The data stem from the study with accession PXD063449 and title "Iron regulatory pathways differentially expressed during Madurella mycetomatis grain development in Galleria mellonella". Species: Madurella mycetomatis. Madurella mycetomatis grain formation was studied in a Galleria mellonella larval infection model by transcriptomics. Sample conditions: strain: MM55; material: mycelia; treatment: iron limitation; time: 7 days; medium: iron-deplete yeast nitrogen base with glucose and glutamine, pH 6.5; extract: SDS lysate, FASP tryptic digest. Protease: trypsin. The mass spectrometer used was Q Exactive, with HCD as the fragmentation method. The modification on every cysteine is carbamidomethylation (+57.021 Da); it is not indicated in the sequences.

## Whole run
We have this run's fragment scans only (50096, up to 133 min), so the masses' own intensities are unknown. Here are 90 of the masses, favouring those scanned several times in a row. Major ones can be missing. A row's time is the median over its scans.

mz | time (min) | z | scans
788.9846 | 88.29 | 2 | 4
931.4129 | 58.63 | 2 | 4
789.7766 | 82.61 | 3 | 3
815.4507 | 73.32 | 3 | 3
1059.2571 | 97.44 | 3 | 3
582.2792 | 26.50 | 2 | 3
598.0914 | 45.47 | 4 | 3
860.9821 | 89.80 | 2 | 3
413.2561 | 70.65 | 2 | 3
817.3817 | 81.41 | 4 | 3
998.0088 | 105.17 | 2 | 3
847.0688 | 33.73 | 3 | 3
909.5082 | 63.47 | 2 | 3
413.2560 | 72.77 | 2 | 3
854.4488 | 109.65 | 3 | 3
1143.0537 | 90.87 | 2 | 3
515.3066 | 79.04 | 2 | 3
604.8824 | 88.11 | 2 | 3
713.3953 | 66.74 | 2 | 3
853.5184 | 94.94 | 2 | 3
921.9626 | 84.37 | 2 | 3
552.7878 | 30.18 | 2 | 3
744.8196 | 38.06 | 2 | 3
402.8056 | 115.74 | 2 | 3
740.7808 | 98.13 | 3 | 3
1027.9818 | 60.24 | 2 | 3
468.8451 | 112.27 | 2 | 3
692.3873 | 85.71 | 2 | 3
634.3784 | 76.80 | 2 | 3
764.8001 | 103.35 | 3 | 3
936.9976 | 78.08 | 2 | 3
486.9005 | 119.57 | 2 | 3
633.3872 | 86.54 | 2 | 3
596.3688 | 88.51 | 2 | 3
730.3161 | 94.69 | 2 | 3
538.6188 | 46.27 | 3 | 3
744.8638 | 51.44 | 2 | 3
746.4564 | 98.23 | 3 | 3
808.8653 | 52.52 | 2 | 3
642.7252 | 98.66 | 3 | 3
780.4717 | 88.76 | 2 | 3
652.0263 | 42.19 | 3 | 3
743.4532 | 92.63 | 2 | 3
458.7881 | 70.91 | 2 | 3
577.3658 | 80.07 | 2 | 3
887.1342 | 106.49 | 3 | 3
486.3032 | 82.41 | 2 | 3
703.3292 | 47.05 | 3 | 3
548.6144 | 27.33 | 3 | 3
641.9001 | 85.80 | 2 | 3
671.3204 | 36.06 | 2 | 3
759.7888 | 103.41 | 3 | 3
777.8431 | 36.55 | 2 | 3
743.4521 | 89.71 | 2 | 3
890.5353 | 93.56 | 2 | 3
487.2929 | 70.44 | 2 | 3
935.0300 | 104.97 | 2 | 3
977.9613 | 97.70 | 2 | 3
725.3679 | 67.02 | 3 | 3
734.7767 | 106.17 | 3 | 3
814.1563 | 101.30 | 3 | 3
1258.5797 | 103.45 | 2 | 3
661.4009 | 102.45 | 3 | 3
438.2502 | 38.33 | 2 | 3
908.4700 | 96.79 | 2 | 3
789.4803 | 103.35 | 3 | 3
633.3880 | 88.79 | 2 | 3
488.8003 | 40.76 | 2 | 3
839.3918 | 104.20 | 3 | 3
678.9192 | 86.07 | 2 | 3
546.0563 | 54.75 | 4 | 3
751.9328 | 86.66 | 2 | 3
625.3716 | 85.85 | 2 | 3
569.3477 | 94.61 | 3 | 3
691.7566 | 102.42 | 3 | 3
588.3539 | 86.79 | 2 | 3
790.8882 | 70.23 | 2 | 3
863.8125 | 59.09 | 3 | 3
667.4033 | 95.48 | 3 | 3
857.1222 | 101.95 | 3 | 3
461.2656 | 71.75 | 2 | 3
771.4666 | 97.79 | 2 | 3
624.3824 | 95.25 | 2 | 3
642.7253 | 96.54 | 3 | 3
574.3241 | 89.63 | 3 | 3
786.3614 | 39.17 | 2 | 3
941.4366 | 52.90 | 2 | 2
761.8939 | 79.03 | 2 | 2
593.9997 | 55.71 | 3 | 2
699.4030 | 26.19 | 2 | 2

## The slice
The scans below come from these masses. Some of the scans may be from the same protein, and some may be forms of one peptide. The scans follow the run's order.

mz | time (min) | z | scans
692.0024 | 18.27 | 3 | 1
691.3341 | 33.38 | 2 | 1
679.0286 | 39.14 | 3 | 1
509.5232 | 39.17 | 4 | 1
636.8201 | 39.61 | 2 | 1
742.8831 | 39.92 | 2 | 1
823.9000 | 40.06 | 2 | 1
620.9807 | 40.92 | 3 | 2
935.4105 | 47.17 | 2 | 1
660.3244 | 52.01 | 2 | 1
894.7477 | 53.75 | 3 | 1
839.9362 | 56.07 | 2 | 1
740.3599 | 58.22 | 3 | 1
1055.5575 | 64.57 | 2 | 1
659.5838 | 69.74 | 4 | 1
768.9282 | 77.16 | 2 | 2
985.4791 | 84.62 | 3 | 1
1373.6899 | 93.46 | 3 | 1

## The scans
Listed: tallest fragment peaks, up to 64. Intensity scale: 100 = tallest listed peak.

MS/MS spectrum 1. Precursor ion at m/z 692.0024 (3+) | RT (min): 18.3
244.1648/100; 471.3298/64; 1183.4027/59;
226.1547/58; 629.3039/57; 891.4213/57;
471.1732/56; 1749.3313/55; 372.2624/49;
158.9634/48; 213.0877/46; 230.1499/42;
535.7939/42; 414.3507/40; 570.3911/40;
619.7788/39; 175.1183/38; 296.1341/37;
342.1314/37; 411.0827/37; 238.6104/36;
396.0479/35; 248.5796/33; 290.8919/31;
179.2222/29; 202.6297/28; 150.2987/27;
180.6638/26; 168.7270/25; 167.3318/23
Peak labels:
226.15 y2-H2O
230.15 b2
244.16 y2
342.13 int PDE
372.26 y3
471.17 int PDEE
471.33 y4
570.39 y5
What it could be:
#1 TKPDEEGGGGDEGSSTVVKPK (0.90)
From: AP-3 complex subunit delta (MMYC01_200372, A0A175WI44)

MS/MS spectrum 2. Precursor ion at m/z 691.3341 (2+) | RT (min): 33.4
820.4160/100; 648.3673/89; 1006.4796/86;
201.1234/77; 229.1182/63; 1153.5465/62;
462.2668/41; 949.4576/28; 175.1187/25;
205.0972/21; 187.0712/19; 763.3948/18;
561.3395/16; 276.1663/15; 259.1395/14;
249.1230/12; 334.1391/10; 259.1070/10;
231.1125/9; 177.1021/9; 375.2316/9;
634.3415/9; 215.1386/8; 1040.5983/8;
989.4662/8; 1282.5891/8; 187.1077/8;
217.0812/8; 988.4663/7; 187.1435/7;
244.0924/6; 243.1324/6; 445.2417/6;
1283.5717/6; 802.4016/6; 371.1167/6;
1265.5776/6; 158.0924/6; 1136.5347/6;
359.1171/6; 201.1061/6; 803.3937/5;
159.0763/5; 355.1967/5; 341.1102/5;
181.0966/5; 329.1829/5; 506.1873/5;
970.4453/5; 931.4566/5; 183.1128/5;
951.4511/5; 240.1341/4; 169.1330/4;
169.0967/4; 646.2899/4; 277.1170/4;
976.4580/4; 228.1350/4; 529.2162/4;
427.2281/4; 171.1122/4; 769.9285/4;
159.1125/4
Peak labels:
158.09 y1-NH3
159.08 int GE-CO
159.11 int SV-CO
169.10 int SV-H2O
175.12 y1
177.10 int FG-CO
187.07 int GE
187.11 int SV
201.12 a2
205.10 int FG
229.12 b2
244.09 int GEG
249.12 int EF-CO
259.11 int EF-H2O
259.14 y2-NH3
276.17 y2
277.12 int EF
334.14 int EFG
359.12 int GEGD
375.23 y3
445.24 y4-NH3
462.27 y4
561.34 y5
648.37 y6
763.39 y7
802.40 y8-H2O
803.39 y8-NH3
820.42 y8
949.46 y9
988.47 y10-H2O
989.47 y10-H2O isotope
1006.48 y10
1153.55 y11
1282.59 y12
What it could be:
#1 VEFGEGDSVSVTR (0.99)
From: Probable electron transfer flavoprotein subunit beta (MMYC01_200137, A0A150ASS3)

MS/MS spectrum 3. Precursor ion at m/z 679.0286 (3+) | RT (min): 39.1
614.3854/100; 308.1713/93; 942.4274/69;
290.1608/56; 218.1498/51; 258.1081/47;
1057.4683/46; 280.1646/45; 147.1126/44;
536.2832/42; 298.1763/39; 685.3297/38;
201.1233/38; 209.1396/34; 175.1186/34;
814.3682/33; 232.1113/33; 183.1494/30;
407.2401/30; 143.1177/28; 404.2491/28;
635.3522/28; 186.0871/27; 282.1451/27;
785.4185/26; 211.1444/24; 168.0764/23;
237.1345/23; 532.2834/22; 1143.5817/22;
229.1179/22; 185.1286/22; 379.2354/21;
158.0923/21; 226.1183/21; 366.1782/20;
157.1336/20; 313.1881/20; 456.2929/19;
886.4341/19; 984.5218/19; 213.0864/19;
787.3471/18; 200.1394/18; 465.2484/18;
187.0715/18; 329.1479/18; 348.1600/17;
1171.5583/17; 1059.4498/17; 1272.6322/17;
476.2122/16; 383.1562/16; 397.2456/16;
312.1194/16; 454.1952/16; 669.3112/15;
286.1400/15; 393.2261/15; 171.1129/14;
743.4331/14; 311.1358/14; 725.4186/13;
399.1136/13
Peak labels:
143.12 a2
147.11 y1
171.11 b2
200.14 y2-H2O
201.12 y2-NH3
218.15 y2
280.16 int PLS-H2O
290.16 b3-H2O
298.18 int PLS
308.17 b3
366.18 int HVE
397.25 int PLSV
404.25 y4
407.24 b4
465.25 int HVEV
536.28 b5
614.39 y6
635.35 b6
725.42 y7-H2O
743.43 y7
1143.58 y11
1272.63 y12
What it could be:
#1 GIHVEVKEGDDLEPLSVAK (0.99)
From: Probable electron transfer flavoprotein subunit beta (MMYC01_200137, A0A150ASS3)
Further peaks fit a co-eluting peptide: QGIDGAEYEFAR, charge 2, m/z 678.32; its peaks: y1 175.12, b2 186.09, y3 393.23, y5 685.33, y6 814.37, y8 942.43

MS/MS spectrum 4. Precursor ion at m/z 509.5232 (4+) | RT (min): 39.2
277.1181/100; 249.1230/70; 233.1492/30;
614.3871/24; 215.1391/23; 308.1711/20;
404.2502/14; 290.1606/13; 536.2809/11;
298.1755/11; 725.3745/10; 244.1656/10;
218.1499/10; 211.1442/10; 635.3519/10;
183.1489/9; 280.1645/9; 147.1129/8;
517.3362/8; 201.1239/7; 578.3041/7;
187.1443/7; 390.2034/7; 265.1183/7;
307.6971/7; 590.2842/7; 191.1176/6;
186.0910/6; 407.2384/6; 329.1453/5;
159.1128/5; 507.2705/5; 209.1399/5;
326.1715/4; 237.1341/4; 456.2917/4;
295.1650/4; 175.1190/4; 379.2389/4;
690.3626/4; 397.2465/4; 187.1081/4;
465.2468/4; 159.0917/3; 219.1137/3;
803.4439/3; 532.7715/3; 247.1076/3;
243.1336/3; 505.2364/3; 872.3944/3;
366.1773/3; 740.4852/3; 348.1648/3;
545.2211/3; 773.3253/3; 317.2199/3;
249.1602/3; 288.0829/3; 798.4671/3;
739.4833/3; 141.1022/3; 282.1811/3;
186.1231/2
The same neutral mass as scan 3, at another charge and at about the same time. Recurring here: that scan's b3, b4, b5, b6, y1, y2, y4 and y6.
Peak labels:
147.11 y1
159.11 y3 2+
201.12 y2-NH3
218.15 y2
280.16 int PLS-H2O
288.08 int GDD
290.16 b3-H2O
298.18 int PLS
307.70 y6 2+
308.17 b3
317.22 y3
348.16 int HVE-H2O
366.18 int HVE
397.25 int PLSV
404.25 y4
407.24 b4
465.25 int HVEV
517.34 y5
532.77 b10 2+
536.28 b5
590.28 b11 2+
614.39 y6
635.35 b6
What it could be:
#1 GIHVEVKEGDDLEPLSVAK (0.99)
From: Probable electron transfer flavoprotein subunit beta (MMYC01_200137, A0A150ASS3)

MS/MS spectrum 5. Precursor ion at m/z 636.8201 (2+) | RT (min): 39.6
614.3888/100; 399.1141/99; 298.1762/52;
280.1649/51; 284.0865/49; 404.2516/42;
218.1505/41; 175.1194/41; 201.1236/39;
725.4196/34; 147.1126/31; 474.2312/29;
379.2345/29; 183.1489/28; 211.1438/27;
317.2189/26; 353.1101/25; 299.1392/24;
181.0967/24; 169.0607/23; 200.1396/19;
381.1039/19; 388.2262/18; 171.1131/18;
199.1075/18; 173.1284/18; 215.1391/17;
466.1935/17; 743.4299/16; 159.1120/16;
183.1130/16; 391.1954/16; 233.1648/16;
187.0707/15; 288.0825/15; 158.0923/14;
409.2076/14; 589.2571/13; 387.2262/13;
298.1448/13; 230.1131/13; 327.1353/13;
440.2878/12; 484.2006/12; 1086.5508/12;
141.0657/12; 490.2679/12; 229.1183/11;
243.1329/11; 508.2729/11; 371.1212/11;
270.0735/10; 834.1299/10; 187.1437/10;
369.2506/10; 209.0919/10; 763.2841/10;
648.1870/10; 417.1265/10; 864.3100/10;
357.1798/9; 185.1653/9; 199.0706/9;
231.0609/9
Relative to scan 4, this peptide measures about 762.44 Da lighter. Shared peaks include that scan's y1, y2, y3, y4 and y6.
Peak labels:
147.11 y1
169.06 b2-H2O
187.07 b2
200.14 y2-H2O
201.12 y2-NH3
218.15 y2
280.16 int PLS-H2O
284.09 b3-H2O
288.08 int GDD
298.18 int PLS
317.22 y3
387.23 y4-NH3
399.11 b4-H2O
404.25 y4
417.13 b4
614.39 y6
725.42 y7-H2O
743.43 y7
What it could be:
#1 EGDDLEPLSVAK (0.99)
From: Probable electron transfer flavoprotein subunit beta (MMYC01_200137, A0A150ASS3)

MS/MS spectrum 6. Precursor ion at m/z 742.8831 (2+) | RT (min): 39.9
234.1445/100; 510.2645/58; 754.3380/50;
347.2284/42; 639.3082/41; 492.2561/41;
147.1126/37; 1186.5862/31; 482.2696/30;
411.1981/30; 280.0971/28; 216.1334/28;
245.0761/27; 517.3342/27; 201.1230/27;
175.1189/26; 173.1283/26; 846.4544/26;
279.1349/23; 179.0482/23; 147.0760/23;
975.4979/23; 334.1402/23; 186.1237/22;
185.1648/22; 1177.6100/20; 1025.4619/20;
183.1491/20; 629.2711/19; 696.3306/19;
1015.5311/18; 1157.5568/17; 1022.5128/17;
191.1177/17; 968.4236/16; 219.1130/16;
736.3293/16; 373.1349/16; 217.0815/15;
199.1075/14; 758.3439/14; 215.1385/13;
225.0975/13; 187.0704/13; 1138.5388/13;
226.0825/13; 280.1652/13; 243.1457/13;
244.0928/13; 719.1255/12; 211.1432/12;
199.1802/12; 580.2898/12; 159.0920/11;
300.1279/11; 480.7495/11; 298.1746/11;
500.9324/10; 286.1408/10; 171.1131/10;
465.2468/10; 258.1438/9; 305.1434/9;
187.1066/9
Peak labels:
147.11 y1
171.11 int GL
173.13 int IS-CO
186.12 int GK
201.12 int IS
216.13 y2-H2O
217.08 int ED-CO
226.08 b3
234.14 y2
243.15 int GGK
245.08 int ED
286.14 int DGL
347.23 y3
411.20 b5
482.27 a6
492.26 b6-H2O
510.26 b6
517.33 y5
639.31 b7
736.33 b8-H2O
754.34 b8
846.45 y8
968.42 b10
975.50 y9
1138.54 b12
What it could be:
#1 [Gln->pyro-Glu]-QGGGKVEDVDGLISK (0.99)
From: Probable electron transfer flavoprotein subunit beta (MMYC01_200137, A0A150ASS3)

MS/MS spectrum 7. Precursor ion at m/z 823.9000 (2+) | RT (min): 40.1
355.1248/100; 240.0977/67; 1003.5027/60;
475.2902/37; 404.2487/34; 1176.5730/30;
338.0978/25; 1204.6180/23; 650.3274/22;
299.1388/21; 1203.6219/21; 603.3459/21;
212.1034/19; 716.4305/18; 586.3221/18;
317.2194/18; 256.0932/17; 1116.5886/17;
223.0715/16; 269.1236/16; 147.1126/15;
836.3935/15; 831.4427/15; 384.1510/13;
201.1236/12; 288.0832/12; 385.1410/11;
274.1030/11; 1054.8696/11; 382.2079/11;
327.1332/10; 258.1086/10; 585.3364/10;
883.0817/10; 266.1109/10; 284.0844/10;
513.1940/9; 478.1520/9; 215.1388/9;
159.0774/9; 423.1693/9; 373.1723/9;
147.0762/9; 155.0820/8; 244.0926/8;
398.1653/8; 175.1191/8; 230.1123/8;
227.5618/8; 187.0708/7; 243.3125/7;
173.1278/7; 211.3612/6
Peak labels:
147.11 y1
159.08 int AS
173.13 int SL-CO
187.07 int DA
201.12 int SL
230.11 a2
240.10 b2-H2O
244.09 int QD
256.09 int DAS-H2O
258.11 b2
274.10 int DAS
288.08 int GDD
317.22 y3
355.12 b3-H2O
373.17 int SLGD
404.25 y4
475.29 y5
513.19 b5-H2O
585.34 y6-H2O
586.32 y6-NH3
603.35 y6
716.43 y7
1003.50 y10
1116.59 y11
1203.62 y12
1204.62 y12 isotope
What it could be:
#1 EQDASLGDDIQASGLK (0.99)
From: Dihydroxyacetone kinase 1 (MMYC01_204206, A0A175W539)

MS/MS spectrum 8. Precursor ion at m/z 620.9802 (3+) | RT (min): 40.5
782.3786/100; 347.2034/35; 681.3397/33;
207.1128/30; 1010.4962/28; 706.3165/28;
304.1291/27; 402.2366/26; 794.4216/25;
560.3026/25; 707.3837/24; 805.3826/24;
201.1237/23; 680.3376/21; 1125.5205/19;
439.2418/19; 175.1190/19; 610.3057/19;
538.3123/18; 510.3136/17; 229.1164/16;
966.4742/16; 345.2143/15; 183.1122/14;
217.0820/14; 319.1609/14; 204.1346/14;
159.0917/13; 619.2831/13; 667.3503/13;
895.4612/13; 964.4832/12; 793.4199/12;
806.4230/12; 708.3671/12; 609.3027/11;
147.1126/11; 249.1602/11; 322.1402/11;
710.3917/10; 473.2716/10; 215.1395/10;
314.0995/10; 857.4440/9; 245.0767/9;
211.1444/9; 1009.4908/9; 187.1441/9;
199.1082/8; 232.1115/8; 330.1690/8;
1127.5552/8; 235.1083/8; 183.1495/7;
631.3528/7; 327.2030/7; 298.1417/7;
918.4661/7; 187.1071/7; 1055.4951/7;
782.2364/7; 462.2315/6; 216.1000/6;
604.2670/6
Peak labels:
147.11 y1
216.10 int SAG
327.20 y3-H2O
345.21 y3
402.24 y4
439.24 b5
473.27 y5
510.31 a6
538.31 b6
560.30 y6
667.35 b7
707.38 y7
782.38 b8
895.46 b9
966.47 y9
1055.50 b10
What it could be:
#1 RAPGGVEDICVFSAGPTK (0.99)
From: Probable electron transfer flavoprotein subunit beta (MMYC01_200137, A0A150ASS3)

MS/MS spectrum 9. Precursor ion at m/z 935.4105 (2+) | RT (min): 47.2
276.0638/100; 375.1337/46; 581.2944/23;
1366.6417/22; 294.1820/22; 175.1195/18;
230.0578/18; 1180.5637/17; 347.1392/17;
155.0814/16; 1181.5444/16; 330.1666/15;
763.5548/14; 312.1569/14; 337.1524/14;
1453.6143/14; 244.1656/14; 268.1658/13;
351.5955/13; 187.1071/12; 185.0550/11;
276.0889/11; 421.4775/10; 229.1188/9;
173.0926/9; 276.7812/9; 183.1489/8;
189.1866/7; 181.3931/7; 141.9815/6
Peak labels:
187.11 int SV
229.12 int VE
276.06 b2
294.18 y2
312.16 int ELS-H2O
330.17 int ELS
347.14 a3
375.13 b3
581.29 y5
1180.56 y10
1366.64 y12
What it could be:
#1 CDVESVNQDELSAEFK (0.90)
From: DUF8032 domain-containing protein (MMYC01_210665, A0A175VPX9)

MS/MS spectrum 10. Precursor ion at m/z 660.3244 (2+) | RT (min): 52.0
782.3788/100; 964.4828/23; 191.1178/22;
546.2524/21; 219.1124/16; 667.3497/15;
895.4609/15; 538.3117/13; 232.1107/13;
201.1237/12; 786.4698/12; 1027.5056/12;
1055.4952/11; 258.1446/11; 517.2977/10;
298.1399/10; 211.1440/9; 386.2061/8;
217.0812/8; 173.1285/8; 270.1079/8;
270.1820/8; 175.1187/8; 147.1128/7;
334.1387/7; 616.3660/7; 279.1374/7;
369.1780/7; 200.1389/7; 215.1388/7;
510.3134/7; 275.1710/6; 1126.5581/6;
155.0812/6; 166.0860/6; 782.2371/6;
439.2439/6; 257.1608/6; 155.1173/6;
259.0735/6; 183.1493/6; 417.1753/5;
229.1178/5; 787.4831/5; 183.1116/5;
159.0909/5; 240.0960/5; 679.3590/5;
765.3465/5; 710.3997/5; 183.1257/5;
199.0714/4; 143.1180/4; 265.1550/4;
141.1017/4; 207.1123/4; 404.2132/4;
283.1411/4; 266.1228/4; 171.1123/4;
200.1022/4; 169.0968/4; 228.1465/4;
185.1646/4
Against scan 8, this peptide measures about 541.28 Da lighter. The peaks in common include that scan's b5, b6, b7, b8, b9 and b10.
Peak labels:
166.09 y1
228.15 b2
265.16 y2
283.14 int APGG
439.24 b5
510.31 a6
538.31 b6
667.35 b7
765.35 b8-NH3
782.38 b8
895.46 b9
1027.51 a10
1055.50 b10
What it could be:
#1 RAPGGVEDICVF (0.99)
From: Probable electron transfer flavoprotein subunit beta (MMYC01_200137, A0A150ASS3)

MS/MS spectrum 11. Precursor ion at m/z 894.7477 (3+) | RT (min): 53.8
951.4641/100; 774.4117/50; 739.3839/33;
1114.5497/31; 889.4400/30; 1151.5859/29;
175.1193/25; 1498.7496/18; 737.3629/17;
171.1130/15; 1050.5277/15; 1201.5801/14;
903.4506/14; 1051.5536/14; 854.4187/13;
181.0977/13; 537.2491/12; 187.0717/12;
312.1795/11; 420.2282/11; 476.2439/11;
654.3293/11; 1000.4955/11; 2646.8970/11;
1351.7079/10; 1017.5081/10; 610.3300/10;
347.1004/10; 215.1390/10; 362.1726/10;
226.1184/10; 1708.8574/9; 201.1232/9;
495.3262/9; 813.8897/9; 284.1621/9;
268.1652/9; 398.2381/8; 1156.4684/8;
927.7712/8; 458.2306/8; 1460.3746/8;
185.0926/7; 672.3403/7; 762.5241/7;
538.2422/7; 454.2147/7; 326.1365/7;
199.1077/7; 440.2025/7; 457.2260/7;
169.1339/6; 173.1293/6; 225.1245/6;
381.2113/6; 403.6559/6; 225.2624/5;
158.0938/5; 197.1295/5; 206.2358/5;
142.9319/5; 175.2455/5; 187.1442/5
Peak labels:
158.09 y1-NH3
175.12 y1
215.14 a2
225.12 b2-H2O
226.12 int PAG
312.18 y2
347.10 int GEC
454.21 int PPAGM
476.24 y8 2+
610.33 y5
739.38 y6
854.42 y7
951.46 y8
1050.53 y9
1151.59 y10
1351.71 y12
What it could be:
#1 ELGECMASPPAGMTVTVPDEANIHR (0.90)
From: E2 ubiquitin-conjugating enzyme (MMYC01_204897, A0A175W4V2)

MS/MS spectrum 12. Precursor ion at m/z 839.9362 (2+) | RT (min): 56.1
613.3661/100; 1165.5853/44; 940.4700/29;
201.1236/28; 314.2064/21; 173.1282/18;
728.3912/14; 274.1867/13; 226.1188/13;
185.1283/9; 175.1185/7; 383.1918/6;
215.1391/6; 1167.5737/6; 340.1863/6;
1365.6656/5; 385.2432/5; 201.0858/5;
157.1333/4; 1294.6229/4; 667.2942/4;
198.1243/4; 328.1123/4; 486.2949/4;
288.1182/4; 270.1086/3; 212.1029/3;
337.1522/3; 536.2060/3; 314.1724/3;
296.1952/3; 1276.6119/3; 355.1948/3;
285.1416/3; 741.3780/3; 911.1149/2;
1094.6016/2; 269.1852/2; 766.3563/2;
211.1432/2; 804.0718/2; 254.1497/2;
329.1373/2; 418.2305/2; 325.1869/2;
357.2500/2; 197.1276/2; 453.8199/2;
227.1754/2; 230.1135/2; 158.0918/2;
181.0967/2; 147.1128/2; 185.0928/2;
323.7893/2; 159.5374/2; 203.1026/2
Peak labels:
157.13 int LA-CO
158.09 y1-NH3
173.13 a2
175.12 y1
185.13 int LA
198.12 int PQ-CO
201.09 int AE
201.12 b2
211.14 int PL
226.12 int PQ
227.18 int LL
274.19 y2
296.20 b3-H2O
314.17 int LAE
314.21 b3
328.11 int PDD
340.19 int PLE
357.25 a4
385.24 b4
613.37 y5
667.29 int PDDPLE
728.39 y6
940.47 y8
1165.59 y10
1276.61 y11-H2O
1294.62 y11
1365.67 y12
What it could be:
#1 SLLAEPQPDDPLEVR (0.99)
From: E2 ubiquitin-conjugating enzyme (MMYC01_204897, A0A175W4V2)

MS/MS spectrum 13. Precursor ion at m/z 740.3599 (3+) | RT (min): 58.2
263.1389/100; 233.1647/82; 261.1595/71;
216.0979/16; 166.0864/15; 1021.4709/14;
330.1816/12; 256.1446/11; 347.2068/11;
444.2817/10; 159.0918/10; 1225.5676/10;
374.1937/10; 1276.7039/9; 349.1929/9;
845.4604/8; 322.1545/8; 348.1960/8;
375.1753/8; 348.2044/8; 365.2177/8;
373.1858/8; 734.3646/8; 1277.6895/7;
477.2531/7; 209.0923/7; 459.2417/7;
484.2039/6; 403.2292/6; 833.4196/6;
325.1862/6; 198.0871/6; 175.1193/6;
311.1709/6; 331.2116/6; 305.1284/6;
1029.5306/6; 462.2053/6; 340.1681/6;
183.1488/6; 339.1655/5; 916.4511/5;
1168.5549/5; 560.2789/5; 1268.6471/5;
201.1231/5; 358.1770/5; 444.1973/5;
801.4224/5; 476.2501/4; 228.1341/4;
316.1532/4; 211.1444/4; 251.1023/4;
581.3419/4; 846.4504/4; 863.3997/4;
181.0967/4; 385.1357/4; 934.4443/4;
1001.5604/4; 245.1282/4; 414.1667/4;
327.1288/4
Peak labels:
175.12 y1
327.13 b4-H2O
331.21 y3
560.28 y5
734.36 prec-H2O 3+
801.42 y7
916.45 y8
1029.53 y9
What it could be:
#1 EGSAAANQQFSVIDQLNDGVR (0.80)
From: PI-PLC X domain-containing protein 1 (MMYC01_202969, A0A175WDM0), if the peptide is right

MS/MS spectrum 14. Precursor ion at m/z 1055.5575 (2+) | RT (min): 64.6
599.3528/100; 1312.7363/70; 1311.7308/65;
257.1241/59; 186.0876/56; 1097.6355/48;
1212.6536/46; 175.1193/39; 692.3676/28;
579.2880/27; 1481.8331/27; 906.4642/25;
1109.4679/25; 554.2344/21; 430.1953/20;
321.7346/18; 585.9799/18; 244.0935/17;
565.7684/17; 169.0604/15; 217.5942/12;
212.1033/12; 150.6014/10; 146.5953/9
Peak labels:
169.06 b2-NH3
175.12 y1
186.09 b2
244.09 int GDA
257.12 b3
599.35 y5
1097.64 y10
1212.65 y11
1311.73 y12
1312.74 y12 isotope
1481.83 y14
What it could be:
#1 ANALSGDAVVDTANIVPVVER (0.90)
From: Dihydroxyacetone kinase 1 (MMYC01_204206, A0A175W539)

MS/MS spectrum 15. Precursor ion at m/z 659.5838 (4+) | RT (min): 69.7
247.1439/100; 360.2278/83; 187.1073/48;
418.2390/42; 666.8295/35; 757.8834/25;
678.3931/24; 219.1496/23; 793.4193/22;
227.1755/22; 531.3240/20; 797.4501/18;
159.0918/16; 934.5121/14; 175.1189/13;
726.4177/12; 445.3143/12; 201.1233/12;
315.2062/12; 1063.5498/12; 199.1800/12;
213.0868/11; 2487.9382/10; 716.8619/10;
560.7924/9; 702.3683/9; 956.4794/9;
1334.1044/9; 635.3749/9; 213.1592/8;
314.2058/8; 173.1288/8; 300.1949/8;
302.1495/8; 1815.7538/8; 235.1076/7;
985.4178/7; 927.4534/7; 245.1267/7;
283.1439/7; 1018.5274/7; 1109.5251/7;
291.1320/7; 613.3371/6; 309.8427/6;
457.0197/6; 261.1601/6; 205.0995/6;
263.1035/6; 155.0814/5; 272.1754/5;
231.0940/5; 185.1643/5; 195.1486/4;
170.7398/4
Peak labels:
175.12 y1
245.13 y2-NH3
418.24 y4
531.32 y5
560.79 b10 2+
613.34 b5
666.83 b12 2+
678.39 y6
726.42 b6
757.88 b14-H2O 2+
793.42 y7
797.45 b7
934.51 b8
956.48 y8
1063.55 b9
What it could be:
#1 VRDELIAHEGPDVTFYDFLGVSR (0.99)
From: DnaJ subfamily C member 1 (MMYC01_209132, A0A175VQ17)

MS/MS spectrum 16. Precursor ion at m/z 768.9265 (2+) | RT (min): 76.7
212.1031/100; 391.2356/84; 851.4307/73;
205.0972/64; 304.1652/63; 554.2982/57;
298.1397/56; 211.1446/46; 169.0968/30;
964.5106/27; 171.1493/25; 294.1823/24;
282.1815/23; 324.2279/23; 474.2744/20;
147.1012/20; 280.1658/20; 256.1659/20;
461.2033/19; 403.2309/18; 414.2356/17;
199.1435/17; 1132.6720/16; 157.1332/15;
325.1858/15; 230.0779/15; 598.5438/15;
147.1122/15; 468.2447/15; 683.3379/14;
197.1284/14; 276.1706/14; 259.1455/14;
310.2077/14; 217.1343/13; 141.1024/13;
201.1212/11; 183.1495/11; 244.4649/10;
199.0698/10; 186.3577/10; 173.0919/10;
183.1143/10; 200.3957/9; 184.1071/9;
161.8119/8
Peak labels:
147.11 y1
205.10 b2
256.17 int GVV
276.17 a3
282.18 int ALP
294.18 y2
298.14 int PAE
304.17 b3
391.24 y3
403.23 b4
461.20 int PAEY
554.30 y4
683.34 y5
851.43 y7
964.51 y8
What it could be:
#1 FGVVVALPAEYPFK (0.99)
From: E2 ubiquitin-conjugating enzyme (MMYC01_204897, A0A175W4V2)

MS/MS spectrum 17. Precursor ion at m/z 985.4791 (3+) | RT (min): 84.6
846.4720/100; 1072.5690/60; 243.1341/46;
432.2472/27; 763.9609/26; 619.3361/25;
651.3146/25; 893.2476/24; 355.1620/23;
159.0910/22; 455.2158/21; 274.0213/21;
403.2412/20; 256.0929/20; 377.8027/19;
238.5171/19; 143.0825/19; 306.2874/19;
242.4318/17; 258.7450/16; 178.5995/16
Peak labels: -
What it could be: unidentified

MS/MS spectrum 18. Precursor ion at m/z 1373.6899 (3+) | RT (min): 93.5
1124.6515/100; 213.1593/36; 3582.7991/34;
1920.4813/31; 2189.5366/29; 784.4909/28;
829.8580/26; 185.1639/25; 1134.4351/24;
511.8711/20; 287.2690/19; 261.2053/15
Peak labels:
185.16 a2
213.16 b2
784.49 y7
1124.65 y10
What it could be:
#1 VLVVDSLGDVYLEQEDEDGNVAEYLLDPNELARPTVK selected as M+2 (0.60)
From: DnaJ subfamily C member 1 (MMYC01_209132, A0A175VQ17), if the peptide is right

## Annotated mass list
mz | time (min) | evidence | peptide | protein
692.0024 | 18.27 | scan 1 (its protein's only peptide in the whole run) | TKPDEEGGGGDEGSSTVVKPK | AP-3 complex subunit delta (A0A175WI44) (rests on one peptide)
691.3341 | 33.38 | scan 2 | VEFGEGDSVSVTR | Probable electron transfer flavoprotein subunit beta (A0A150ASS3)
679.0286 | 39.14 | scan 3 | GIHVEVKEGDDLEPLSVAK | Probable electron transfer flavoprotein subunit beta (A0A150ASS3)
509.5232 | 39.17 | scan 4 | GIHVEVKEGDDLEPLSVAK | Probable electron transfer flavoprotein subunit beta (A0A150ASS3)
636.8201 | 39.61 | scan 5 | EGDDLEPLSVAK | Probable electron transfer flavoprotein subunit beta (A0A150ASS3)
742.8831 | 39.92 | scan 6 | [Gln->pyro-Glu]-QGGGKVEDVDGLISK | Probable electron transfer flavoprotein subunit beta (A0A150ASS3)
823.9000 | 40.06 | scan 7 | EQDASLGDDIQASGLK | Dihydroxyacetone kinase 1 (A0A175W539)
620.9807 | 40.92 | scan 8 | RAPGGVEDICVFSAGPTK | Probable electron transfer flavoprotein subunit beta (A0A150ASS3)
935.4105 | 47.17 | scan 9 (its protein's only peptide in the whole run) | CDVESVNQDELSAEFK | DUF8032 domain-containing protein (A0A175VPX9) (rests on one peptide)
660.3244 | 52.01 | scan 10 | RAPGGVEDICVF | Probable electron transfer flavoprotein subunit beta (A0A150ASS3)
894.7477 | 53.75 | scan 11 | ELGECMASPPAGMTVTVPDEANIHR | E2 ubiquitin-conjugating enzyme (A0A175W4V2)
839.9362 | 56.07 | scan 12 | SLLAEPQPDDPLEVR | E2 ubiquitin-conjugating enzyme (A0A175W4V2)
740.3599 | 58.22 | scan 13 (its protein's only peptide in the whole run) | EGSAAANQQFSVIDQLNDGVR (uncertain) | PI-PLC X domain-containing protein 1 (A0A175WDM0), if the peptide is right (rests on one peptide)
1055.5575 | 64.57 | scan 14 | ANALSGDAVVDTANIVPVVER | Dihydroxyacetone kinase 1 (A0A175W539)
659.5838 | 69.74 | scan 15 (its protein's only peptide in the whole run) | VRDELIAHEGPDVTFYDFLGVSR | DnaJ subfamily C member 1 (A0A175VQ17) (rests on one peptide)
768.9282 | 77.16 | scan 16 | FGVVVALPAEYPFK | E2 ubiquitin-conjugating enzyme (A0A175W4V2)
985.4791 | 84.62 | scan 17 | unknown | -
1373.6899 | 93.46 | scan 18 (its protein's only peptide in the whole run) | VLVVDSLGDVYLEQEDEDGNVAEYLLDPNELARPTVK selected as M+2 (uncertain) | DnaJ subfamily C member 1 (A0A175VQ17), if the peptide is right (rests on one peptide)

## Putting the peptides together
- Scans 2, 3, 4, 5, 6, 8 and 10: 6 peptides of Probable electron transfer flavoprotein subunit beta (MMYC01_200137, A0A150ASS3). These scans cover residues 57-74, 90-108, 155-167 and 237-251 of its 258 residues.
- Scans 7 and 14: 2 peptides of Dihydroxyacetone kinase 1 (MMYC01_204206, A0A175W539). These scans cover residues 367-382 and 435-455 of its 593 residues.
- Scans 11, 12 and 16: 3 peptides of E2 ubiquitin-conjugating enzyme (MMYC01_204897, A0A175W4V2). These scans cover residues 32-56, 74-87 and 135-149 of its 199 residues.